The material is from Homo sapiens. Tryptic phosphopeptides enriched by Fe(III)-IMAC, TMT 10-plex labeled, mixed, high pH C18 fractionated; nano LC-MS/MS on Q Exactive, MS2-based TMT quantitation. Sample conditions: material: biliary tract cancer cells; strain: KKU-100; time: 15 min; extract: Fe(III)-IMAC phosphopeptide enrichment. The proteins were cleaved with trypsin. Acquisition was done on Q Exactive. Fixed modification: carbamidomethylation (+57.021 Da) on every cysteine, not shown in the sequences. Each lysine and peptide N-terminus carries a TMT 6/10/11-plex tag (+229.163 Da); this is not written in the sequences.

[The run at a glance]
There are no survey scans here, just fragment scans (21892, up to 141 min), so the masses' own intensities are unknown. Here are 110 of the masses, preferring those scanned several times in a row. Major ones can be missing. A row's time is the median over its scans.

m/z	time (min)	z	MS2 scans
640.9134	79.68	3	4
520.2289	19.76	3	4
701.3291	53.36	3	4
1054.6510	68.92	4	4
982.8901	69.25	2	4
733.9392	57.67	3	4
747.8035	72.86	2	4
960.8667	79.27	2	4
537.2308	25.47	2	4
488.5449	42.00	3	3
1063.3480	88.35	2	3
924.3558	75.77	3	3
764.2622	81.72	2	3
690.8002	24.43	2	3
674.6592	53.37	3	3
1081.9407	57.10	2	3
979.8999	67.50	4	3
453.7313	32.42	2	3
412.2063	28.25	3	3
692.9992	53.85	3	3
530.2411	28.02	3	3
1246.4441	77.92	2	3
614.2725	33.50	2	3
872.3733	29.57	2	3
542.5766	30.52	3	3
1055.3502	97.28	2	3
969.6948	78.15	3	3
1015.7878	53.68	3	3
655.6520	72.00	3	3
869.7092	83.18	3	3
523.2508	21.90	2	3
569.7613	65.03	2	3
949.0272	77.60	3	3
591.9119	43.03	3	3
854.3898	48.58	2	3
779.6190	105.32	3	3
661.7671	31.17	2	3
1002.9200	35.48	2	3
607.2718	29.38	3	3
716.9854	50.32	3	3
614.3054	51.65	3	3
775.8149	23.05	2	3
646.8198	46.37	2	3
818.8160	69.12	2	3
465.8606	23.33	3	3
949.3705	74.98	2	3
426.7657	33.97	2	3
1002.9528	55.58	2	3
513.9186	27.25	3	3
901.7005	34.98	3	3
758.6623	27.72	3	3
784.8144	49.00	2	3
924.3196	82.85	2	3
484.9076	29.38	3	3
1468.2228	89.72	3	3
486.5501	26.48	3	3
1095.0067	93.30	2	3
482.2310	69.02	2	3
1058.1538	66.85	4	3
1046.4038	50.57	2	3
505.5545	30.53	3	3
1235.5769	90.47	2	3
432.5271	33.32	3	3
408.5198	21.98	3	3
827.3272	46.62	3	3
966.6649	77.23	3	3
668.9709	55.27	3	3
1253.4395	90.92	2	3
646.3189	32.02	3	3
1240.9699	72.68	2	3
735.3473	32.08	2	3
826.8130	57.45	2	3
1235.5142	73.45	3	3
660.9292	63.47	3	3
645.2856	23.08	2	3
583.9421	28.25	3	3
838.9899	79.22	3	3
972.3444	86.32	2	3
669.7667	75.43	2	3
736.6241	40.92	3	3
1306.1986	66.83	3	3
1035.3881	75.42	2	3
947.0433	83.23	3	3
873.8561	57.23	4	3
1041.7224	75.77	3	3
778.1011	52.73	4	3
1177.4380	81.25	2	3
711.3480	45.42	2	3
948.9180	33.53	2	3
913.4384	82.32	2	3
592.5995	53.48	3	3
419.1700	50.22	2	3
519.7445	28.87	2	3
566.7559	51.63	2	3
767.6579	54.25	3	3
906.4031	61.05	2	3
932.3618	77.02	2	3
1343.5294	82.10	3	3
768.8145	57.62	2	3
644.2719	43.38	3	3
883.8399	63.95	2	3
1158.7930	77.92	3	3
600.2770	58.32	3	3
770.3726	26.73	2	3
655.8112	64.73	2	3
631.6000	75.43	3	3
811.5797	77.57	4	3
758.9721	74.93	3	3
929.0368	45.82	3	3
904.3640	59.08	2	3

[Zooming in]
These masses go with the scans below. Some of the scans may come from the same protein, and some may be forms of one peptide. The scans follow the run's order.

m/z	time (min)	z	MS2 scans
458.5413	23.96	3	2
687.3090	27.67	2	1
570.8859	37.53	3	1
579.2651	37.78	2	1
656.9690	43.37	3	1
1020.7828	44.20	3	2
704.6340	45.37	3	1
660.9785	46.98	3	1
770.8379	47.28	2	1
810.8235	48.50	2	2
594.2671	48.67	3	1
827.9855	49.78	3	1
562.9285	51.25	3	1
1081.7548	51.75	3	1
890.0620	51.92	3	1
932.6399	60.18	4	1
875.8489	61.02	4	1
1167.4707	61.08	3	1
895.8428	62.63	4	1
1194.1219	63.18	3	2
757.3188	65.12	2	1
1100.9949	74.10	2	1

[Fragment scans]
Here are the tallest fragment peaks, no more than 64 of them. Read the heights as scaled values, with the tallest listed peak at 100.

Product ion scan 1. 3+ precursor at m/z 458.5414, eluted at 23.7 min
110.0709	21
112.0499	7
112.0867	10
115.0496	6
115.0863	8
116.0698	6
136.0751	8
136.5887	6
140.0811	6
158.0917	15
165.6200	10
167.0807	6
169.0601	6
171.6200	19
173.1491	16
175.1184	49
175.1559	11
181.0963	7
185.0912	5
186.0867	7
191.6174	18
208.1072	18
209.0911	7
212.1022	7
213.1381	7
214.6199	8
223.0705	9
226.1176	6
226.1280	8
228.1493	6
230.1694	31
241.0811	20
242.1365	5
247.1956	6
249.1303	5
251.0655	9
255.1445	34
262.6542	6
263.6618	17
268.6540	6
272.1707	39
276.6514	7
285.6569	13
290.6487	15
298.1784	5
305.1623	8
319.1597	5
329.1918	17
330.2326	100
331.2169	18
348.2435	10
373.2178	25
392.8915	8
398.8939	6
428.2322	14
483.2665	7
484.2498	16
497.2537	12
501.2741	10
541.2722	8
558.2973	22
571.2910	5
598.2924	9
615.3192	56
Shortlist:
1) M[+15.9949]NS[+79.9663]TGGQTPR	60%
2) M[+15.9949]NST[+79.9663]GGQTPR	40%
These differ only in where the modification sits.
From: Protein IWS1 homolog (IWS1, Q96ST2)
Fragment annotation, assuming the first: R-NH3 immonium at 112.09; y2²⁺ at 136.59; y1-NH3 at 158.09; y1 at 175.12; cleaved tag at 230.17; y4-H2O²⁺ at 242.14; y2-NH3 at 255.14; y2 at 272.17; y3 at 373.22; y4-H2O at 483.27; y4-NH3 at 484.25; y4 at 501.27; y5-NH3 at 541.27; y5 at 558.30; y6-NH3 at 598.29; y6 at 615.32

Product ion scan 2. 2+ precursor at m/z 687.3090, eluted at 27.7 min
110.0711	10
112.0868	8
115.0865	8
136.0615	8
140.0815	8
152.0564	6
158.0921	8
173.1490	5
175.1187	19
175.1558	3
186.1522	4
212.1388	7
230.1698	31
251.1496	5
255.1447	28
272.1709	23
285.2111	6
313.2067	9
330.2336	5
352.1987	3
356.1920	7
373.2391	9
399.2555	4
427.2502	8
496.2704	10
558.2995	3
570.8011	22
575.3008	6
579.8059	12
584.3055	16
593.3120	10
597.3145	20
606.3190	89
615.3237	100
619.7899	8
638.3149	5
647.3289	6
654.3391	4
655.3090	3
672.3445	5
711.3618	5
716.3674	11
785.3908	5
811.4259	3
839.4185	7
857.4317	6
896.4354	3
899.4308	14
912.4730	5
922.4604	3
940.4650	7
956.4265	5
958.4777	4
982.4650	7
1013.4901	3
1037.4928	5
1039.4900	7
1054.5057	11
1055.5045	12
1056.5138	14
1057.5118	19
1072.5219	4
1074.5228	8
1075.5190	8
Shortlist:
1) M[+15.9949]NS[+79.9663]TGGQTPR	90%
2) M[+15.9949]NST[+79.9663]GGQTPR	10%
These differ only in where the modification sits.
From: Protein IWS1 homolog (IWS1, Q96ST2)
Fragment annotation, assuming the first: R-NH3 immonium at 112.09; y1-NH3 at 158.09; y1 at 175.12; cleaved tag at 230.17; y2-NH3 at 255.14; y2 at 272.17; y3-NH3 at 356.19; b2-CH4SO at 427.25; y5 at 558.30; y6-H2O at 597.31; y6 at 615.32; parent-H3PO4²⁺ at 638.31; parent-CH4SO²⁺ at 655.31; y7 at 716.37; y8-H3PO4 at 785.39; y9-H3PO4 at 899.43

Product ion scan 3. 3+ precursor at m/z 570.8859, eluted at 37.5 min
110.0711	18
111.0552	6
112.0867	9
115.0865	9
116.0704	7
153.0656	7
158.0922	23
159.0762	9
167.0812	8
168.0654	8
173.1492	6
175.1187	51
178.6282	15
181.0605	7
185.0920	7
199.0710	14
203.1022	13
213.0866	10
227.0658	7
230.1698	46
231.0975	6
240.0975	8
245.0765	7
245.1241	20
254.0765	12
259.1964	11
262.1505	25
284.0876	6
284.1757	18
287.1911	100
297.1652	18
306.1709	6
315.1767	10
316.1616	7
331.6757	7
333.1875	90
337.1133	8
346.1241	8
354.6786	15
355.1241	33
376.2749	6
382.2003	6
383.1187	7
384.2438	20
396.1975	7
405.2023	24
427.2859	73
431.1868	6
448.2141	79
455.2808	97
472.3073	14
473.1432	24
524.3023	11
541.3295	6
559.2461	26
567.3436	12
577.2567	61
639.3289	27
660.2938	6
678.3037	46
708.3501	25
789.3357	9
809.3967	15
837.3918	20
Shortlist:
1) GPAS[+79.9663]DS[+79.9663]ETEDASR	98%
From: Protein IWS1 homolog (IWS1, Q96ST2)
Fragment annotation: R-NH3 immonium at 112.09; y1-NH3 at 158.09; internal AS at 159.08; y1 at 175.12; internal ET-CO at 203.10; internal ET-H2O at 213.09; internal ED-H2O at 227.07; cleaved tag at 230.17; internal ET at 231.10; internal ED at 245.08; y2-NH3 at 245.12; a1 at 259.20; y2 at 262.15; b1 at 287.19; y3-H2O at 315.18; y3-NH3 at 316.16; y3 at 333.19; internal TED at 346.12; b2 at 384.24; a3 at 427.29; y4-NH3 at 431.19; y4 at 448.21; b3 at 455.28; b4-H3PO4 at 524.30; y5-H2O at 559.25; y5 at 577.26; b5-H3PO4 at 639.33; y6-H2O at 660.29; y6 at 678.30; y7-H2O at 789.34

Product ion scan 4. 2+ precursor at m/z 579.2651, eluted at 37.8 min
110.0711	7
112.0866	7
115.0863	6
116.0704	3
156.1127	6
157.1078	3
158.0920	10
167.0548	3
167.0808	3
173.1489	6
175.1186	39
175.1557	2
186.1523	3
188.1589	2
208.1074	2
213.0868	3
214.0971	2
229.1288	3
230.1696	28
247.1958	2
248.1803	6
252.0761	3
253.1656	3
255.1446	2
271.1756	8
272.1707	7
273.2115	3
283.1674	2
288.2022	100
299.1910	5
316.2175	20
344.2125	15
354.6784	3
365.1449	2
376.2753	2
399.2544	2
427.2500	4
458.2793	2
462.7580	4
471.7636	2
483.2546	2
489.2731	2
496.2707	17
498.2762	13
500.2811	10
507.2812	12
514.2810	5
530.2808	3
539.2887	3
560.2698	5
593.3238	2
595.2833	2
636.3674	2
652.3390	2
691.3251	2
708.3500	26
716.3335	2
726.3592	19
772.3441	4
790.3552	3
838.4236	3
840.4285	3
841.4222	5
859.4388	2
Shortlist:
1) NM[+15.9949]S[+79.9663]PDLR	99%
From: Gamma-adducin (ADD3, Q9UEY8)
Fragment annotation: R-NH3 immonium at 112.09; y1-H2O at 157.11; y1-NH3 at 158.09; y1 at 175.12; internal PD at 213.09; cleaved tag at 230.17; y2-NH3 at 271.18; y2 at 288.20; a1 at 316.22; b1 at 344.21; b2-CH4SO at 427.25; y4-NH3 at 483.25; y4 at 500.28; parent-H3PO4²⁺ at 530.28; b3-H3PO4 at 560.27; y6-H3PO4 at 716.33; b5-H3PO4 at 772.34

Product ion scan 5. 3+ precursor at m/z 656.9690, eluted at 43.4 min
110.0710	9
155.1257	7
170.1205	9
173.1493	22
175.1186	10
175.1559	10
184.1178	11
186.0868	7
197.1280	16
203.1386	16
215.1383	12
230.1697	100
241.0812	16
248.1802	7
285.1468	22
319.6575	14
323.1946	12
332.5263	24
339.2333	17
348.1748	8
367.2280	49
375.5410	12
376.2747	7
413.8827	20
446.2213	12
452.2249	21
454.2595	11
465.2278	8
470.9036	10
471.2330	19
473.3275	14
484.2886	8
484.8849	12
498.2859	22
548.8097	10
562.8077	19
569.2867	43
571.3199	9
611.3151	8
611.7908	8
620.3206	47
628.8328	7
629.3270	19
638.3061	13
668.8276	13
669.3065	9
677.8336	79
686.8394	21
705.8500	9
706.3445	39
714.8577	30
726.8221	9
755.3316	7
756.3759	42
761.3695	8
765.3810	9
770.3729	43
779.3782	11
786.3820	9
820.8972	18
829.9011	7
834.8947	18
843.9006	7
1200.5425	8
Shortlist:
1) HSDS[+79.9663]KEDDGQEIA	99%
From: CD276 antigen (CD276, Q5ZPR3)
Fragment annotation: H immonium at 110.07; b1²⁺ at 184.12; internal GQ at 186.09; y2 at 203.14; cleaved tag at 230.17; b3²⁺ at 285.15; b4-H3PO4²⁺ at 319.66; a1 at 339.23; b1 at 367.23; b2 at 454.26; b5-H3PO4²⁺ at 498.29; b6-H3PO4²⁺ at 562.81; b3 at 569.29; b6²⁺ at 611.79; b7-H3PO4²⁺ at 620.32; b4-H3PO4 at 638.31; b7²⁺ at 669.31; b8-H3PO4²⁺ at 677.83; b9-H3PO4²⁺ at 706.34; b8²⁺ at 726.82; b9²⁺ at 755.33; b10-H3PO4²⁺ at 770.37; b11-H3PO4²⁺ at 834.89

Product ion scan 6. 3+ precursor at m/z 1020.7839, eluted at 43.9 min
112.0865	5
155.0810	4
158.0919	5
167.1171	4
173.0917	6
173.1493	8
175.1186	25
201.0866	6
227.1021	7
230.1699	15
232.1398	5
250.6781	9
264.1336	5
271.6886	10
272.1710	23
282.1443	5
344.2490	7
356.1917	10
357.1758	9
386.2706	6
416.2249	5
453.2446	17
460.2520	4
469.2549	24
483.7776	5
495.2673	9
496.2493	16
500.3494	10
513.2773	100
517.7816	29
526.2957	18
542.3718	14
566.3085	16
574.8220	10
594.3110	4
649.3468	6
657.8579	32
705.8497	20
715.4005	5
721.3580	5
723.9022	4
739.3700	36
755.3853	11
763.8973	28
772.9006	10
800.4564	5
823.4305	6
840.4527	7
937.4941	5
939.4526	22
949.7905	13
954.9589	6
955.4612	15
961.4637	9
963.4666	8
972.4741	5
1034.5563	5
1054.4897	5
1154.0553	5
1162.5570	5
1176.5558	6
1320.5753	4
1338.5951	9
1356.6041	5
Shortlist:
1) RREEGPPPPS[+79.9663]PDGASS[+79.9663]DAEPEPPSGR	75%
2) RREEGPPPPS[+79.9663]PDGAS[+79.9663]SDAEPEPPSGR	25%
These differ only in where the modification sits.
From: Structural maintenance of chromosomes protein 4 (SMC4, Q9NTJ3)
Fragment annotation, assuming the first: R-NH3 immonium at 112.09; internal GP at 155.08; y1-NH3 at 158.09; internal AE-CO at 173.09; y1 at 175.12; internal AE at 201.09; internal EP at 227.10; cleaved tag at 230.17; y2 at 232.14; internal PPS-H2O at 264.13; b2²⁺ at 271.69; internal PPS at 282.14; b1 at 386.27; y4 at 416.22; b6-NH3²⁺ at 469.25; y5-H2O at 495.27; y5-NH3 at 496.25; y5 at 513.28; b7-NH3²⁺ at 517.78; b7²⁺ at 526.30; b2 at 542.37; b8-NH3²⁺ at 566.31; b8²⁺ at 574.82; b10-H3PO4²⁺ at 657.86; y7-H2O at 721.36; y7 at 739.37; b12-H3PO4²⁺ at 763.90; b4 at 800.46; b5-NH3 at 840.45; y9 at 939.45; b7-NH3 at 1034.56; y14-H3PO4 at 1338.60

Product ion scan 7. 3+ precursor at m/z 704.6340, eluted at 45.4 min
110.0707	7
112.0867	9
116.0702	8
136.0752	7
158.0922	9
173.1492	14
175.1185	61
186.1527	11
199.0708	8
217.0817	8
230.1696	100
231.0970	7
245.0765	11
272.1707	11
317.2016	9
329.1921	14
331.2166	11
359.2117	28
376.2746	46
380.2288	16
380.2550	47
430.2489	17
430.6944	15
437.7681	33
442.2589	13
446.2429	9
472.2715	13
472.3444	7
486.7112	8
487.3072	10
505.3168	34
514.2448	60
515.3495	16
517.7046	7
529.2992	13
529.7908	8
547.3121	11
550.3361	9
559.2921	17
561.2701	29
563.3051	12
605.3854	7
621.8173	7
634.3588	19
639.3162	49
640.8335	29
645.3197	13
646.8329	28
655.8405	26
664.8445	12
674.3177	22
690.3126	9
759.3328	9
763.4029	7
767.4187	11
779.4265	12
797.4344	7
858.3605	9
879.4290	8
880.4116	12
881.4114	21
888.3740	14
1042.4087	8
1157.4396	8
Shortlist:
1) EAEDS[+79.9663]DS[+79.9663]DDNIKR	99%
From: Protein IWS1 homolog (IWS1, Q96ST2)
Fragment annotation: R-NH3 immonium at 112.09; y1-NH3 at 158.09; y1 at 175.12; cleaved tag at 230.17; a1 at 331.22; b1 at 359.21; y4²⁺ at 380.26; b2 at 430.25; y5²⁺ at 437.77; y2-NH3 at 515.35; y7-H3PO4²⁺ at 529.79; b3 at 559.29; b4 at 674.32; b6-H3PO4 at 858.36

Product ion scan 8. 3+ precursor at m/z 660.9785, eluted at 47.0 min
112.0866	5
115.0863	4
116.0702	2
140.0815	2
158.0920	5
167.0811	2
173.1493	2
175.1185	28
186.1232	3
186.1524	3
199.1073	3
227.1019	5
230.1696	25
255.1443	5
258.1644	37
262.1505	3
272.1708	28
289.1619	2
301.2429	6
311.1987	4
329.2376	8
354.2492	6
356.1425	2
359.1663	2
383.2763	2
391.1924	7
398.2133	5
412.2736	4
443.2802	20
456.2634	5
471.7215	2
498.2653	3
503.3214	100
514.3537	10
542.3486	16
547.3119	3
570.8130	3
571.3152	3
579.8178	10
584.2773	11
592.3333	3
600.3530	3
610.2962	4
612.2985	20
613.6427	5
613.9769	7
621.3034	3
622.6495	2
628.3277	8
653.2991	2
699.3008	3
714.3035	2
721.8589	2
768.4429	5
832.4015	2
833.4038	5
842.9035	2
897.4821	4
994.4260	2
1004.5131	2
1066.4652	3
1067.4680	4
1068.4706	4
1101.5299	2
Shortlist:
1) VNVPEESRN[+0.9840]GET[+79.9663]SPR	75%
2) none of these	25%
From: Gamma-adducin (ADD3, Q9UEY8), if the peptide is right
Fragment annotation: R-NH3 immonium at 112.09; y1-NH3 at 158.09; y1 at 175.12; cleaved tag at 230.17; y2-NH3 at 255.14; y2 at 272.17; a1 at 301.24; b1 at 329.24; internal PEE at 356.14; internal SRN[+0.9840] at 359.17; b2 at 443.28; a3 at 514.35; b3 at 542.35; b8²⁺ at 570.81; b8²⁺ M+1 at 571.32; b9²⁺ at 628.33; internal PEESRN[+0.9840] at 714.30; b5 at 768.44; b6 at 897.48

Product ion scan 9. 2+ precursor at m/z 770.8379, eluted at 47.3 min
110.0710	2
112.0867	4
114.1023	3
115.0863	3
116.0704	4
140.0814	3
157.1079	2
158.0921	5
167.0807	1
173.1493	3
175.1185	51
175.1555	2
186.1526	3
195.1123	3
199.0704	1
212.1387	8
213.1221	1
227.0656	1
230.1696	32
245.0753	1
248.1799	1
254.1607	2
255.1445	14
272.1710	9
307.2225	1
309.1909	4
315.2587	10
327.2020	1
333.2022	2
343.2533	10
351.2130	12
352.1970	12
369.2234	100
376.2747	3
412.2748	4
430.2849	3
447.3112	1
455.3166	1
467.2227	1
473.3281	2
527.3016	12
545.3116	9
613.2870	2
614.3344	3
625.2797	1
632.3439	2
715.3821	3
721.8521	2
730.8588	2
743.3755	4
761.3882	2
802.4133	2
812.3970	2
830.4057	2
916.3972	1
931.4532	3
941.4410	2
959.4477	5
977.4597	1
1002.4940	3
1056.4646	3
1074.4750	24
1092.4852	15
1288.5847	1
Shortlist:
1) ISDSES[+79.9663]EDPPR	90%
From: Protein IWS1 homolog (IWS1, Q96ST2)
Fragment annotation: R-NH3 immonium at 112.09; y1-H2O at 157.11; y1-NH3 at 158.09; y1 at 175.12; internal PP at 195.11; internal ED-H2O at 227.07; cleaved tag at 230.17; internal ED at 245.08; y2-H2O at 254.16; y2-NH3 at 255.14; y2 at 272.17; a1 at 315.26; b1 at 343.25; y3-H2O at 351.21; y3-NH3 at 352.20; y3 at 369.22; b2-H2O at 412.27; b2 at 430.28; y4-NH3 at 467.22; b3-H2O at 527.30; b3 at 545.31; y5 at 613.29; b4-H2O at 614.33; b4 at 632.34; parent-H3PO4²⁺ at 721.85; b5-H2O at 743.38; b5 at 761.39; b6-H3PO4 at 830.41; b7-H3PO4 at 959.45; b8-H3PO4 at 1074.48

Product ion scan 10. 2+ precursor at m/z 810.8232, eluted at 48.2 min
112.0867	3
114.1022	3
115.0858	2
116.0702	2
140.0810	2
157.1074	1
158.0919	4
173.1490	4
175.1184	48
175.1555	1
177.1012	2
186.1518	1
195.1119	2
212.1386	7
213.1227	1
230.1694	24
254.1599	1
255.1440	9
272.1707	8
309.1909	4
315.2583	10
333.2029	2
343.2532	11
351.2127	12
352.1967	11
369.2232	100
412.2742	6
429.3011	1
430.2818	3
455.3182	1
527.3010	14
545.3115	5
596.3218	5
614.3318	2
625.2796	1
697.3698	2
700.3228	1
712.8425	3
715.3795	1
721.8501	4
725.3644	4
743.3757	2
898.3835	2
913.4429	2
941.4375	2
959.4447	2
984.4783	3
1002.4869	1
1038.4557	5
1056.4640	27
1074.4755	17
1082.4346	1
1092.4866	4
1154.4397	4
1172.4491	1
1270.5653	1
Against scan 9, the neutral mass is about 79.97 Da heavier. Shared peaks include scan 9's b1, y1, y2 and y3. Shifted by that mass: that scan's b3 to 625.28.
Shortlist:
1) IS[+79.9663]DSES[+79.9663]EDPPR	85%
2) ISDS[+79.9663]ES[+79.9663]EDPPR	10%
These differ only in where the modification sits.
From: Protein IWS1 homolog (IWS1, Q96ST2)
Fragment annotation, assuming the first: R-NH3 immonium at 112.09; y1-H2O at 157.11; y1-NH3 at 158.09; y1 at 175.12; internal PP at 195.11; cleaved tag at 230.17; y2-H2O at 254.16; y2-NH3 at 255.14; y2 at 272.17; a1 at 315.26; b1 at 343.25; y3-H2O at 351.21; y3-NH3 at 352.20; y3 at 369.22; b2-H3PO4 at 412.27; b3-H3PO4 at 527.30; b4-H3PO4 at 614.33; b3 at 625.28; b5-H3PO4 at 743.38; y8-H3PO4 at 898.38; b8-H3PO4 at 1154.44

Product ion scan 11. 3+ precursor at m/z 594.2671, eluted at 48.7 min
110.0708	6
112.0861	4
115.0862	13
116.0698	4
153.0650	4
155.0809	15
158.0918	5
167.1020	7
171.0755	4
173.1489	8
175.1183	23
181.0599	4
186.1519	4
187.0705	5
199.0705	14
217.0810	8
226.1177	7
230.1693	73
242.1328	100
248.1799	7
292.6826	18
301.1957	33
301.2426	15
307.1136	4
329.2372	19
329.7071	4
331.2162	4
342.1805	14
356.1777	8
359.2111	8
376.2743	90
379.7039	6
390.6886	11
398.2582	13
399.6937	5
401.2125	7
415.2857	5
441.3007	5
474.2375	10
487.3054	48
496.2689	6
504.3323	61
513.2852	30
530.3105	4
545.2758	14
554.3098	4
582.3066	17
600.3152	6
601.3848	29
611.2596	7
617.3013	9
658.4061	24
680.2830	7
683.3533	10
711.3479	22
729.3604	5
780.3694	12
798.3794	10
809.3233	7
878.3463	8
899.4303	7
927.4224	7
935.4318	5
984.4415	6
Shortlist:
1) VS[+79.9663]DSES[+79.9663]EGPQK	95%
From: Protein IWS1 homolog (IWS1, Q96ST2)
Fragment annotation: internal GP at 155.08; internal EG at 187.07; internal SE-H2O at 199.07; internal SE at 217.08; internal PQ at 226.12; cleaved tag at 230.17; y3-NH3²⁺ at 292.68; y3²⁺ at 301.20; a1 at 301.24; b1 at 329.24; y4²⁺ at 329.71; y1 at 376.27; b2-H3PO4 at 398.26; y2-NH3 at 487.31; y2 at 504.33; b3-H3PO4 at 513.29; b4-H3PO4 at 600.32; y3 at 601.38; b3 at 611.26; y4 at 658.41; b4-H2O at 680.28; b5-H3PO4 at 729.36; b5-H2O at 809.32

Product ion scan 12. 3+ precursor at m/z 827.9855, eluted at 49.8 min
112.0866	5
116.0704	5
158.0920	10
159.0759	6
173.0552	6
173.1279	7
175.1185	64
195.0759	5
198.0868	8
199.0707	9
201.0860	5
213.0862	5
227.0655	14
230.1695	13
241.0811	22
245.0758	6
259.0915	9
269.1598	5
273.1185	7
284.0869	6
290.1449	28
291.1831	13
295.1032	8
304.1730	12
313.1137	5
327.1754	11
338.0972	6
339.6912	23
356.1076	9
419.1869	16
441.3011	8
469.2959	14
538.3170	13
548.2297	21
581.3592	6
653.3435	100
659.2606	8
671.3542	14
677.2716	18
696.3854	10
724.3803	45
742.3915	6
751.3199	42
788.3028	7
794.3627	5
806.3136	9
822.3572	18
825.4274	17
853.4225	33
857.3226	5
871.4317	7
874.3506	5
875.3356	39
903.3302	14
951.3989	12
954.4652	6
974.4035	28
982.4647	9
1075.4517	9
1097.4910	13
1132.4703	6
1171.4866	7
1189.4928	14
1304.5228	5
Shortlist: none found

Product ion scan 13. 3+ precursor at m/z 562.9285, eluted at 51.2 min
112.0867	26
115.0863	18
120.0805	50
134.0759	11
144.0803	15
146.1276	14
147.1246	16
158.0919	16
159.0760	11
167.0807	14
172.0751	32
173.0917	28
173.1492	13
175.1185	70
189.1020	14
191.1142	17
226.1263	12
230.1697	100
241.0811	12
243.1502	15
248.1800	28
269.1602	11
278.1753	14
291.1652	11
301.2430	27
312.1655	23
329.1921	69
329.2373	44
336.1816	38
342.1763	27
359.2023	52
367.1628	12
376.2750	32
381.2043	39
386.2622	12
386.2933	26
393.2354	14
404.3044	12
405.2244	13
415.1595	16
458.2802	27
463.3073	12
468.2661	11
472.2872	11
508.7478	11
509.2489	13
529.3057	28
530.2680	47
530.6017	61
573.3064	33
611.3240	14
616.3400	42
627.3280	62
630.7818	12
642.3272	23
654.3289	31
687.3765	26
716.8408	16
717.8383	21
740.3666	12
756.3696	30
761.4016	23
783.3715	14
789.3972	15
Shortlist:
1) VEDS[+79.9663]FEGERPGR	99%
From: BEN domain-containing protein 3 (BEND3, Q5T5X7)
Fragment annotation: R-NH3 immonium at 112.09; F immonium at 120.08; y1-NH3 at 158.09; y1 at 175.12; cleaved tag at 230.17; y4²⁺ at 243.15; a1 at 301.24; y3-NH3 at 312.17; y3 at 329.19; b1 at 329.24; y6²⁺ at 336.18; b2 at 458.28; y4-NH3 at 468.27; y9-H3PO4²⁺ at 508.75; y9-H3PO4²⁺ M+1 at 509.25; parent-H3PO4³⁺ at 530.27; parent-H3PO4³⁺ M+1 at 530.60; b3 at 573.31; y11-H3PO4²⁺ at 630.78; b4-H3PO4 at 642.33; y6-NH3 at 654.33; y7-NH3 at 783.37; b5-H3PO4 at 789.40

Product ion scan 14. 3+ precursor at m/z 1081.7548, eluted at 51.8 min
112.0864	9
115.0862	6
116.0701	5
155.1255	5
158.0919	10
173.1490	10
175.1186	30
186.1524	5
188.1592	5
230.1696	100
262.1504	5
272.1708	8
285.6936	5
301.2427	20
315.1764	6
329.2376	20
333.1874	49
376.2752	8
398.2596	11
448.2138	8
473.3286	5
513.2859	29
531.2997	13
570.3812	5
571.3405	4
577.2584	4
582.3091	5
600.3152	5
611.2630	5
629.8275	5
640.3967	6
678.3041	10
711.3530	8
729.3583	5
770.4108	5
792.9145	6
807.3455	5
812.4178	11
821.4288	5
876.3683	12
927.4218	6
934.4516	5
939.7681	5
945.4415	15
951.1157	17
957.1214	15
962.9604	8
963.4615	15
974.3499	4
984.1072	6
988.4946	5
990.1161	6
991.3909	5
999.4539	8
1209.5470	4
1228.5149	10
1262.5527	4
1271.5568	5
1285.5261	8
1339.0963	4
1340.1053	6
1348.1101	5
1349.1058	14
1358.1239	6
Shortlist:
1) VS[+79.9663]DSES[+79.9663]EGPQKGPAS[+79.9663]DS[+79.9663]ETEDASR	40%
2) VSDS[+79.9663]ES[+79.9663]EGPQKGPAS[+79.9663]DS[+79.9663]ETEDASR	15%
3) none of these	45%
These differ only in where the modification sits.
From: Protein IWS1 homolog (IWS1, Q96ST2), if the peptide is right
Fragment annotation, assuming the first: R-NH3 immonium at 112.09; y1-NH3 at 158.09; y1 at 175.12; cleaved tag at 230.17; y2 at 262.15; a1 at 301.24; y3-H2O at 315.18; b1 at 329.24; y3 at 333.19; b2-H3PO4 at 398.26; y4 at 448.21; b3-H3PO4 at 513.29; y5 at 577.26; b4-H3PO4 at 600.32; b3 at 611.26; internal GPQK at 640.40; y6 at 678.30; b5-H3PO4 at 729.36; y7 at 807.35; y8-H3PO4 at 876.37; y8 at 974.35; y9-H3PO4 at 991.39

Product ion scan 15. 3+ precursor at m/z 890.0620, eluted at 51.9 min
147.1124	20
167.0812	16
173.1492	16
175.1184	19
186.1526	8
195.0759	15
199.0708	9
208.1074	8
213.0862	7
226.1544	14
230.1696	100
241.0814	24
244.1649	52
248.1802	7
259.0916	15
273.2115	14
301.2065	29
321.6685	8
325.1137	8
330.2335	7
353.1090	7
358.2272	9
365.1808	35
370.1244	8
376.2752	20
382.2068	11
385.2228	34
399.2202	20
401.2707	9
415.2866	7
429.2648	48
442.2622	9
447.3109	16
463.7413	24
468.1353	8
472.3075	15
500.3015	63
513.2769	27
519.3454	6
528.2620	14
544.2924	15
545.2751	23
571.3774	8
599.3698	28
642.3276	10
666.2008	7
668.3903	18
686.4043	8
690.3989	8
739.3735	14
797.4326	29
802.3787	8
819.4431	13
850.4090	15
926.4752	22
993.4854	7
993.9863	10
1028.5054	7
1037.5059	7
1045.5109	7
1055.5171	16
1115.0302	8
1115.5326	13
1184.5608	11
Shortlist:
1) EEGPPPPS[+79.9663]PDGASSDAEPEPPSGR	60%
2) EEGPPPPSPDGASS[+79.9663]DAEPEPPSGR	15%
3) EEGPPPPSPDGAS[+79.9663]SDAEPEPPSGR	10%
These differ only in where the modification sits.
From: Structural maintenance of chromosomes protein 4 (SMC4, Q9NTJ3)
Fragment annotation, assuming the first: y1 at 175.12; cleaved tag at 230.17; y5 at 513.28; b3 at 545.28; b4 at 642.33; b5 at 739.37; y8-H2O at 850.41

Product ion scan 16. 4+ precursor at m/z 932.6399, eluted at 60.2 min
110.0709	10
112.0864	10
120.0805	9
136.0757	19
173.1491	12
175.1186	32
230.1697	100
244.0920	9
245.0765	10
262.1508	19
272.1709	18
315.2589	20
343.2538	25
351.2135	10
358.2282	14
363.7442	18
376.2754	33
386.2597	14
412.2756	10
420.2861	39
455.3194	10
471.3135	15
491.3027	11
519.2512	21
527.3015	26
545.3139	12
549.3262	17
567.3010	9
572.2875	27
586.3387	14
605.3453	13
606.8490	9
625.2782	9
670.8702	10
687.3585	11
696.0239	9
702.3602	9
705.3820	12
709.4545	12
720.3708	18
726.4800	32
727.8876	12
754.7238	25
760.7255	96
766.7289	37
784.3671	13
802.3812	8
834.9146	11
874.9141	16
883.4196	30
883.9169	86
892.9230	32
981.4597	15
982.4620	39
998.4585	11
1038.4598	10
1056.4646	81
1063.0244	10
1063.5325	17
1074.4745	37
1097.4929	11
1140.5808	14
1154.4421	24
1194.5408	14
Shortlist:
1) IS[+79.9663]DS[+79.9663]ESEDPPRHQAS[+79.9663]DS[+79.9663]ENEELPKPR	50%
2) IS[+79.9663]DSES[+79.9663]EDPPRHQAS[+79.9663]DS[+79.9663]ENEELPKPR	35%
3) none of these	15%
These differ only in where the modification sits.
From: Protein IWS1 homolog (IWS1, Q96ST2)
Fragment annotation, assuming the first: H immonium at 110.07; R-NH3 immonium at 112.09; y1 at 175.12; cleaved tag at 230.17; y2 at 272.17; a1 at 315.26; b1 at 343.25; internal PPR at 351.21; y4²⁺ at 363.74; b2-H3PO4 at 412.28; y5²⁺ at 420.29; b3-H3PO4 at 527.30; y7²⁺ at 549.33; b3 at 625.28; y9²⁺ at 670.87; y10-H3PO4²⁺ at 705.38; y4-NH3 at 709.45; y4 at 726.48; b8-H3PO4 at 1154.44

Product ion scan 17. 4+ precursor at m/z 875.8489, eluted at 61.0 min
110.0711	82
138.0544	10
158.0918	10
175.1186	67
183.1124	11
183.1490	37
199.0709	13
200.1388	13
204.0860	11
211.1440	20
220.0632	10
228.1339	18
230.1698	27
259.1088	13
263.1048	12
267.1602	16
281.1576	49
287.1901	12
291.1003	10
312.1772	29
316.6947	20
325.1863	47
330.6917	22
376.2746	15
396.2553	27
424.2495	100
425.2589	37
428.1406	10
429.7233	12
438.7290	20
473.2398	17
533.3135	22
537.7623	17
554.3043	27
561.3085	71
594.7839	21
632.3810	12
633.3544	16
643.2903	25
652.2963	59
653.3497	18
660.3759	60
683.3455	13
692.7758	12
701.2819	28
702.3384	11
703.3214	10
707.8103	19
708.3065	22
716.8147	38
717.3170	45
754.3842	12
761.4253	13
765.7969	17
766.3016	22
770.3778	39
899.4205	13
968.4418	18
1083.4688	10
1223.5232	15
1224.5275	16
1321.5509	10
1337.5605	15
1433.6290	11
Shortlist:
1) GHHVTDS[+79.9663]ENDEPLNLNAS[+79.9663]DS[+79.9663]ESEELHR	95%
From: Protein IWS1 homolog (IWS1, Q96ST2)
Fragment annotation: H immonium at 110.07; y1-NH3 at 158.09; y1 at 175.12; internal PL-CO at 183.15; internal LN-CO at 200.14; internal PL at 211.14; internal LN at 228.13; cleaved tag at 230.17; b3²⁺ at 281.16; b1 at 287.19; y2 at 312.18; internal PLN at 325.19; b4²⁺ at 330.69; a2 at 396.26; b2 at 424.25; y3 at 425.26; b6-H2O²⁺ at 429.72; b6²⁺ at 438.73; b7-H3PO4²⁺ at 473.24; a3 at 533.31; b8-H3PO4²⁺ at 537.76; y4 at 554.30; b3 at 561.31; b9-H3PO4²⁺ at 594.78; a4 at 632.38; b10-H3PO4²⁺ at 652.30; b4 at 660.38; y5 at 683.35; b10-NH3²⁺ at 692.78; b10²⁺ at 701.28; b11-H3PO4²⁺ at 716.81; b11-H3PO4²⁺ M+1 at 717.32; b5 at 761.43; y6 at 770.38; y7 at 899.42; y8-H3PO4 at 968.44; y9-H3PO4 at 1083.47

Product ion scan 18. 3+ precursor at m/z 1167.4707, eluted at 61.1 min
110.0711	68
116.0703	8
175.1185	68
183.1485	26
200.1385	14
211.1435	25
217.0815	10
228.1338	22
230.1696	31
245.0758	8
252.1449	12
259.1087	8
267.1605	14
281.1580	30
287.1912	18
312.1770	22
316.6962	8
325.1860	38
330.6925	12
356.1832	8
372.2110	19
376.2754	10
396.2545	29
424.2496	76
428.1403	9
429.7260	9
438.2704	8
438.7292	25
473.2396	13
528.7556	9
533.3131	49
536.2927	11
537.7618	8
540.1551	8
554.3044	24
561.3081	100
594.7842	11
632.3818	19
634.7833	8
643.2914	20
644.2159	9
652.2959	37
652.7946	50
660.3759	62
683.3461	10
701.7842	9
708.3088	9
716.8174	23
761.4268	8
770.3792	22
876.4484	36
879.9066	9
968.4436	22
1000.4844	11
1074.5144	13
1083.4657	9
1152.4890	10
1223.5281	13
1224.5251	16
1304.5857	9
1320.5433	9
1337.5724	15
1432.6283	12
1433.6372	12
The same neutral mass as scan 17, in a different charge state and at about the same time. Recurring here: scan 17's b4²⁺, b5, b6²⁺, y1, y2, y4, y5 and y6.
Shortlist:
1) GHHVTDS[+79.9663]ENDEPLNLNAS[+79.9663]DS[+79.9663]ESEELHR	95%
From: Protein IWS1 homolog (IWS1, Q96ST2)
Fragment annotation: H immonium at 110.07; y1 at 175.12; internal PL-CO at 183.15; internal LN-CO at 200.14; internal PL at 211.14; internal TD at 217.08; internal LN at 228.13; cleaved tag at 230.17; internal DE at 245.08; b3²⁺ at 281.16; b1 at 287.19; y2 at 312.18; internal PLN at 325.19; b4²⁺ at 330.69; b5-H2O²⁺ at 372.21; a2 at 396.25; b2 at 424.25; b6-H2O²⁺ at 429.73; internal PLNL at 438.27; b6²⁺ at 438.73; b7-H3PO4²⁺ at 473.24; a3 at 533.31; y4-H2O at 536.29; b8-H3PO4²⁺ at 537.76; y4 at 554.30; b3 at 561.31; b9-H3PO4²⁺ at 594.78; a4 at 632.38; b10-H3PO4²⁺ at 652.30; b10-H3PO4²⁺ M+1 at 652.79; b4 at 660.38; y5 at 683.35; b11-H3PO4²⁺ at 716.82; b5 at 761.43; y6 at 770.38; b6 at 876.45; y8-H3PO4 at 968.44; b8-H3PO4 at 1074.51; y9-H3PO4 at 1083.47; b11-H3PO4 at 1432.63; b11-H3PO4 M+1 at 1433.64

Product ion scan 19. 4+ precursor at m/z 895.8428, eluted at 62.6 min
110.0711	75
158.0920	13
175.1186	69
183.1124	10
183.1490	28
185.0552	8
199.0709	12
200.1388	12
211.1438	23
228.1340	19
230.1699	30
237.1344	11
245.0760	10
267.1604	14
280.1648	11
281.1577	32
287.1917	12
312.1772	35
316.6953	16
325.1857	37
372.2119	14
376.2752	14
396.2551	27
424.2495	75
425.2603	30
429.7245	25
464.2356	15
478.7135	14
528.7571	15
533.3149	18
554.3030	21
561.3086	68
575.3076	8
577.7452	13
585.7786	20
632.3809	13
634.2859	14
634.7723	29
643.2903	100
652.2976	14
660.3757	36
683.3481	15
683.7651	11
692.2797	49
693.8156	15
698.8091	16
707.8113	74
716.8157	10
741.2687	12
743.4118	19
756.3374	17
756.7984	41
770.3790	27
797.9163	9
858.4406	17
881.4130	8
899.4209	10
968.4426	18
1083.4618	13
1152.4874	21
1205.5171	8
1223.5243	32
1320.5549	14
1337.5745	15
Relative to scan 18, this peptide measures about 79.95 Da heavier. Recurring here: that scan's b3, b3²⁺, b4, y1, y2, y4, y5 and y6. Shifted by that mass, divided by the ion's charge: that scan's b6²⁺ to 478.71.
Shortlist:
1) GHHVT[+79.9663]DS[+79.9663]ENDEPLNLNAS[+79.9663]DS[+79.9663]ESEELHR	98%
From: Protein IWS1 homolog (IWS1, Q96ST2)
Fragment annotation: H immonium at 110.07; y1-NH3 at 158.09; y1 at 175.12; internal PL-CO at 183.15; internal LN-CO at 200.14; internal PL at 211.14; internal LN at 228.13; cleaved tag at 230.17; internal HV at 237.13; internal DE at 245.08; b3²⁺ at 281.16; b1 at 287.19; y2 at 312.18; internal PLN at 325.19; b5-H3PO4²⁺ at 372.21; a2 at 396.26; b2 at 424.25; y3 at 425.26; b6-H3PO4²⁺ at 429.72; b6²⁺ at 478.71; a3 at 533.31; y4 at 554.30; b3 at 561.31; b8-H3PO4²⁺ at 577.75; a4 at 632.38; b4 at 660.38; y5 at 683.35; b10-H3PO4²⁺ at 692.28; b10²⁺ at 741.27; b5-H3PO4 at 743.41; b11-H3PO4²⁺ at 756.80; y6 at 770.38; b6-H3PO4 at 858.44; y7-H2O at 881.41; y7 at 899.42; y8-H3PO4 at 968.44; y9-H3PO4 at 1083.46

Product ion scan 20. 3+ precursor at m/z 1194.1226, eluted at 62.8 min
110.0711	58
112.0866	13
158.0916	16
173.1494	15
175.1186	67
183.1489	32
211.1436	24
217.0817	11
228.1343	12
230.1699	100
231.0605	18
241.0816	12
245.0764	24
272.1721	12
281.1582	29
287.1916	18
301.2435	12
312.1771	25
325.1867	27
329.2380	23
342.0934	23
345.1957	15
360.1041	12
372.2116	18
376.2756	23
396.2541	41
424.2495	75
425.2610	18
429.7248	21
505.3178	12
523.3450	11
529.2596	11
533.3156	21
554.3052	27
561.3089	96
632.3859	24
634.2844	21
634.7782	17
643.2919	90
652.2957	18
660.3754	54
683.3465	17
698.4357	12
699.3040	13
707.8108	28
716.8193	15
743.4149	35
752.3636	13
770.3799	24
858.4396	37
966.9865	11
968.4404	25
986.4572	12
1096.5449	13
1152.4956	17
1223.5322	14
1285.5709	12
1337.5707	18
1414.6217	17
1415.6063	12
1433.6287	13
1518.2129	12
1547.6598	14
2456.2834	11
Same neutral mass as scan 19, in a different charge state and at about the same time. A modification may sit on another residue here, which would move the fragments between the two sites. The peaks in common include that scan's b3, b3²⁺, b4, y1, y2, y3, y4 and y5.
Shortlist:
1) GHHVT[+79.9663]DSENDEPLNLNAS[+79.9663]DS[+79.9663]ES[+79.9663]EELHR	85%
2) GHHVT[+79.9663]DS[+79.9663]ENDEPLNLNAS[+79.9663]DS[+79.9663]ESEELHR	5%
These differ only in where the modification sits.
From: Protein IWS1 homolog (IWS1, Q96ST2)
Fragment annotation, assuming the first: H immonium at 110.07; R-NH3 immonium at 112.09; y1-NH3 at 158.09; y1 at 175.12; internal PL-CO at 183.15; internal PL at 211.14; internal SE at 217.08; internal LN at 228.13; cleaved tag at 230.17; internal DE at 245.08; b3²⁺ at 281.16; b1 at 287.19; y2 at 312.18; internal PLN at 325.19; b5-H3PO4²⁺ at 372.21; a2 at 396.25; b2 at 424.25; y3 at 425.26; b6-H3PO4²⁺ at 429.72; a3 at 533.32; y4 at 554.31; b3 at 561.31; a4 at 632.39; b10-H3PO4²⁺ at 652.30; b4 at 660.38; y5 at 683.35; b11-H3PO4²⁺ at 716.82; b5-H3PO4 at 743.41; y6-H3PO4 at 752.36; b6-H3PO4 at 858.44

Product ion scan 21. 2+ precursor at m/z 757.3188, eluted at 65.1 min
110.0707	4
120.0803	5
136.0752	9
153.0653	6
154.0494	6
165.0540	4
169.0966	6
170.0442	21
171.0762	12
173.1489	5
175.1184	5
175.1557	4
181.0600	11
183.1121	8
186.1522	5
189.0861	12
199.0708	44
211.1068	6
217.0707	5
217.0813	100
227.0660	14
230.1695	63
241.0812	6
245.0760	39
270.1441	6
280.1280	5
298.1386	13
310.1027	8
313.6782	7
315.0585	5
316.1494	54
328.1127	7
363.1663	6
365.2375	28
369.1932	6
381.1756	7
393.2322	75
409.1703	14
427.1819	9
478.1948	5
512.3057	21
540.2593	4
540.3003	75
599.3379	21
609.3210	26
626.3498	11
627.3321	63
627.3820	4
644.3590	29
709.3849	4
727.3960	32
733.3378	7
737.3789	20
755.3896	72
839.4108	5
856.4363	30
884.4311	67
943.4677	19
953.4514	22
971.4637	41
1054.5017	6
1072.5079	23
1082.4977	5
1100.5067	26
Shortlist:
1) YFSQESEVS[+79.9663]E	99%
From: Keratin, type II cytoskeletal 80 (KRT80, Q6KB66) (or a close relative), a common contaminant
Fragment annotation: F immonium at 120.08; Y immonium at 136.08; y2-H3PO4 at 217.08; cleaved tag at 230.17; y2 at 315.06; y3-H3PO4 at 316.15; internal FSQ at 363.17; a1 at 365.24; b1 at 393.23; a2 at 512.31; b2 at 540.30; a3 at 599.34; b3-H2O at 609.32; b3 at 627.33; a4 at 727.40; b4-H2O at 737.38; b4 at 755.39; a5 at 856.44; b5 at 884.43; a6 at 943.47; b6-H2O at 953.45; b6 at 971.46; a7 at 1072.51; b7-H2O at 1082.50; b7 at 1100.51

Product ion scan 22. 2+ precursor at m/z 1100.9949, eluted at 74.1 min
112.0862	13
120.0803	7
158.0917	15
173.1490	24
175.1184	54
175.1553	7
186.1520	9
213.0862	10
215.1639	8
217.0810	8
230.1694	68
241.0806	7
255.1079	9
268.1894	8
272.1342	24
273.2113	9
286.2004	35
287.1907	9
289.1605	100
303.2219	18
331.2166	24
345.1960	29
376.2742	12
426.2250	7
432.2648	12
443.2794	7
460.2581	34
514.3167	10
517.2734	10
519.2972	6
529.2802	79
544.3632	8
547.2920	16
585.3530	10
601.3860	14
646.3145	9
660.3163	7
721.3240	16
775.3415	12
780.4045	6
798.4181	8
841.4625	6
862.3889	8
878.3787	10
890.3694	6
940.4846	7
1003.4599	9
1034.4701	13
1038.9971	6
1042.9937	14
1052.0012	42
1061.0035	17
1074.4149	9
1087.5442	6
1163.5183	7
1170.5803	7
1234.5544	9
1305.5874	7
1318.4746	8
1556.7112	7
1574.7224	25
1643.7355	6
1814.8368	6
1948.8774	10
Shortlist:
1) TES[+79.9663]PATAAETASEELDNR	95%
From: Structural maintenance of chromosomes protein 4 (SMC4, Q9NTJ3)
Fragment annotation: R-NH3 immonium at 112.09; y1-NH3 at 158.09; y1 at 175.12; internal SE at 217.08; cleaved tag at 230.17; y2-NH3 at 272.13; y2 at 289.16; a1 at 303.22; b1 at 331.22; a2 at 432.26; b2 at 460.26; y4 at 517.27; b3-H3PO4 at 529.28; y5 at 646.31; b6-H3PO4 at 798.42; y7 at 862.39; b6-H2O at 878.38; b8-H3PO4 at 940.48; y9 at 1034.47; parent-H3PO4²⁺ at 1052.00; y10 at 1163.52; b10-H3PO4 at 1170.58; y11 at 1234.55; y12 at 1305.59; y15-H2O at 1556.71; y15 at 1574.72; y16-H3PO4 at 1643.74; b16-H3PO4 at 1814.84

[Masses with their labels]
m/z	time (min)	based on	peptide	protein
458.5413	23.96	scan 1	M[+15.9949]NS[+79.9663]TGGQTPR (site uncertain)	IWS1
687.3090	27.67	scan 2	M[+15.9949]NS[+79.9663]TGGQTPR (site uncertain)	IWS1
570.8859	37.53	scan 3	GPAS[+79.9663]DS[+79.9663]ETEDASR	IWS1
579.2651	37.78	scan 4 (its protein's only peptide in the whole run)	NM[+15.9949]S[+79.9663]PDLR	ADD3 (rests on one peptide)
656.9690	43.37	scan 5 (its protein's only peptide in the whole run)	HSDS[+79.9663]KEDDGQEIA	CD276 (rests on one peptide)
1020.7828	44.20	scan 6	RREEGPPPPS[+79.9663]PDGASS[+79.9663]DAEPEPPSGR (site uncertain)	SMC4
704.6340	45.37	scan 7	EAEDS[+79.9663]DS[+79.9663]DDNIKR	IWS1
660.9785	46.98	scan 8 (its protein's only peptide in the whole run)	VNVPEESRN[+0.9840]GET[+79.9663]SPR (uncertain)	ADD3, if the peptide is right (rests on one peptide)
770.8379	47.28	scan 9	ISDSES[+79.9663]EDPPR	IWS1
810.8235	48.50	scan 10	IS[+79.9663]DSES[+79.9663]EDPPR (site uncertain)	IWS1
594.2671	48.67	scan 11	VS[+79.9663]DSES[+79.9663]EGPQK	IWS1
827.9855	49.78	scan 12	unknown	-
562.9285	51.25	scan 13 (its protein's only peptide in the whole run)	VEDS[+79.9663]FEGERPGR	BEND3 (rests on one peptide)
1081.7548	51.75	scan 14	VS[+79.9663]DSES[+79.9663]EGPQKGPAS[+79.9663]DS[+79.9663]ETEDASR (only a guess)	IWS1, if the peptide is right
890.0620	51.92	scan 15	EEGPPPPS[+79.9663]PDGASSDAEPEPPSGR (site uncertain)	SMC4
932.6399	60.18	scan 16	IS[+79.9663]DS[+79.9663]ESEDPPRHQAS[+79.9663]DS[+79.9663]ENEELPKPR (site uncertain)	IWS1
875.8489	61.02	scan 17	GHHVTDS[+79.9663]ENDEPLNLNAS[+79.9663]DS[+79.9663]ESEELHR	IWS1
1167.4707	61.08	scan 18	GHHVTDS[+79.9663]ENDEPLNLNAS[+79.9663]DS[+79.9663]ESEELHR	IWS1
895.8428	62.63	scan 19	GHHVT[+79.9663]DS[+79.9663]ENDEPLNLNAS[+79.9663]DS[+79.9663]ESEELHR	IWS1
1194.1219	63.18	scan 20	GHHVT[+79.9663]DSENDEPLNLNAS[+79.9663]DS[+79.9663]ES[+79.9663]EELHR (site uncertain)	IWS1
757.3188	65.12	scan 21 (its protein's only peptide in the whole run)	YFSQESEVS[+79.9663]E	KRT80 (or a close relative), a contaminant (rests on one peptide)
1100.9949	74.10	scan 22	TES[+79.9663]PATAAETASEELDNR	SMC4

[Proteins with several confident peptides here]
- Scans 1, 2, 3, 7, 9, 10, 11, 16, 17, 18, 19 and 20: 7 peptides of Protein IWS1 homolog (IWS1, Q96ST2). These scans cover residues 63-89, 247-272, 299-322, 507-519 and 718-727 of its 819 residues. Scan 14 may belong here too.
- Scans 6, 15 and 22: 3 peptides of Structural maintenance of chromosomes protein 4 (SMC4, Q9NTJ3). These scans cover residues 13-56 of its 1288 residues.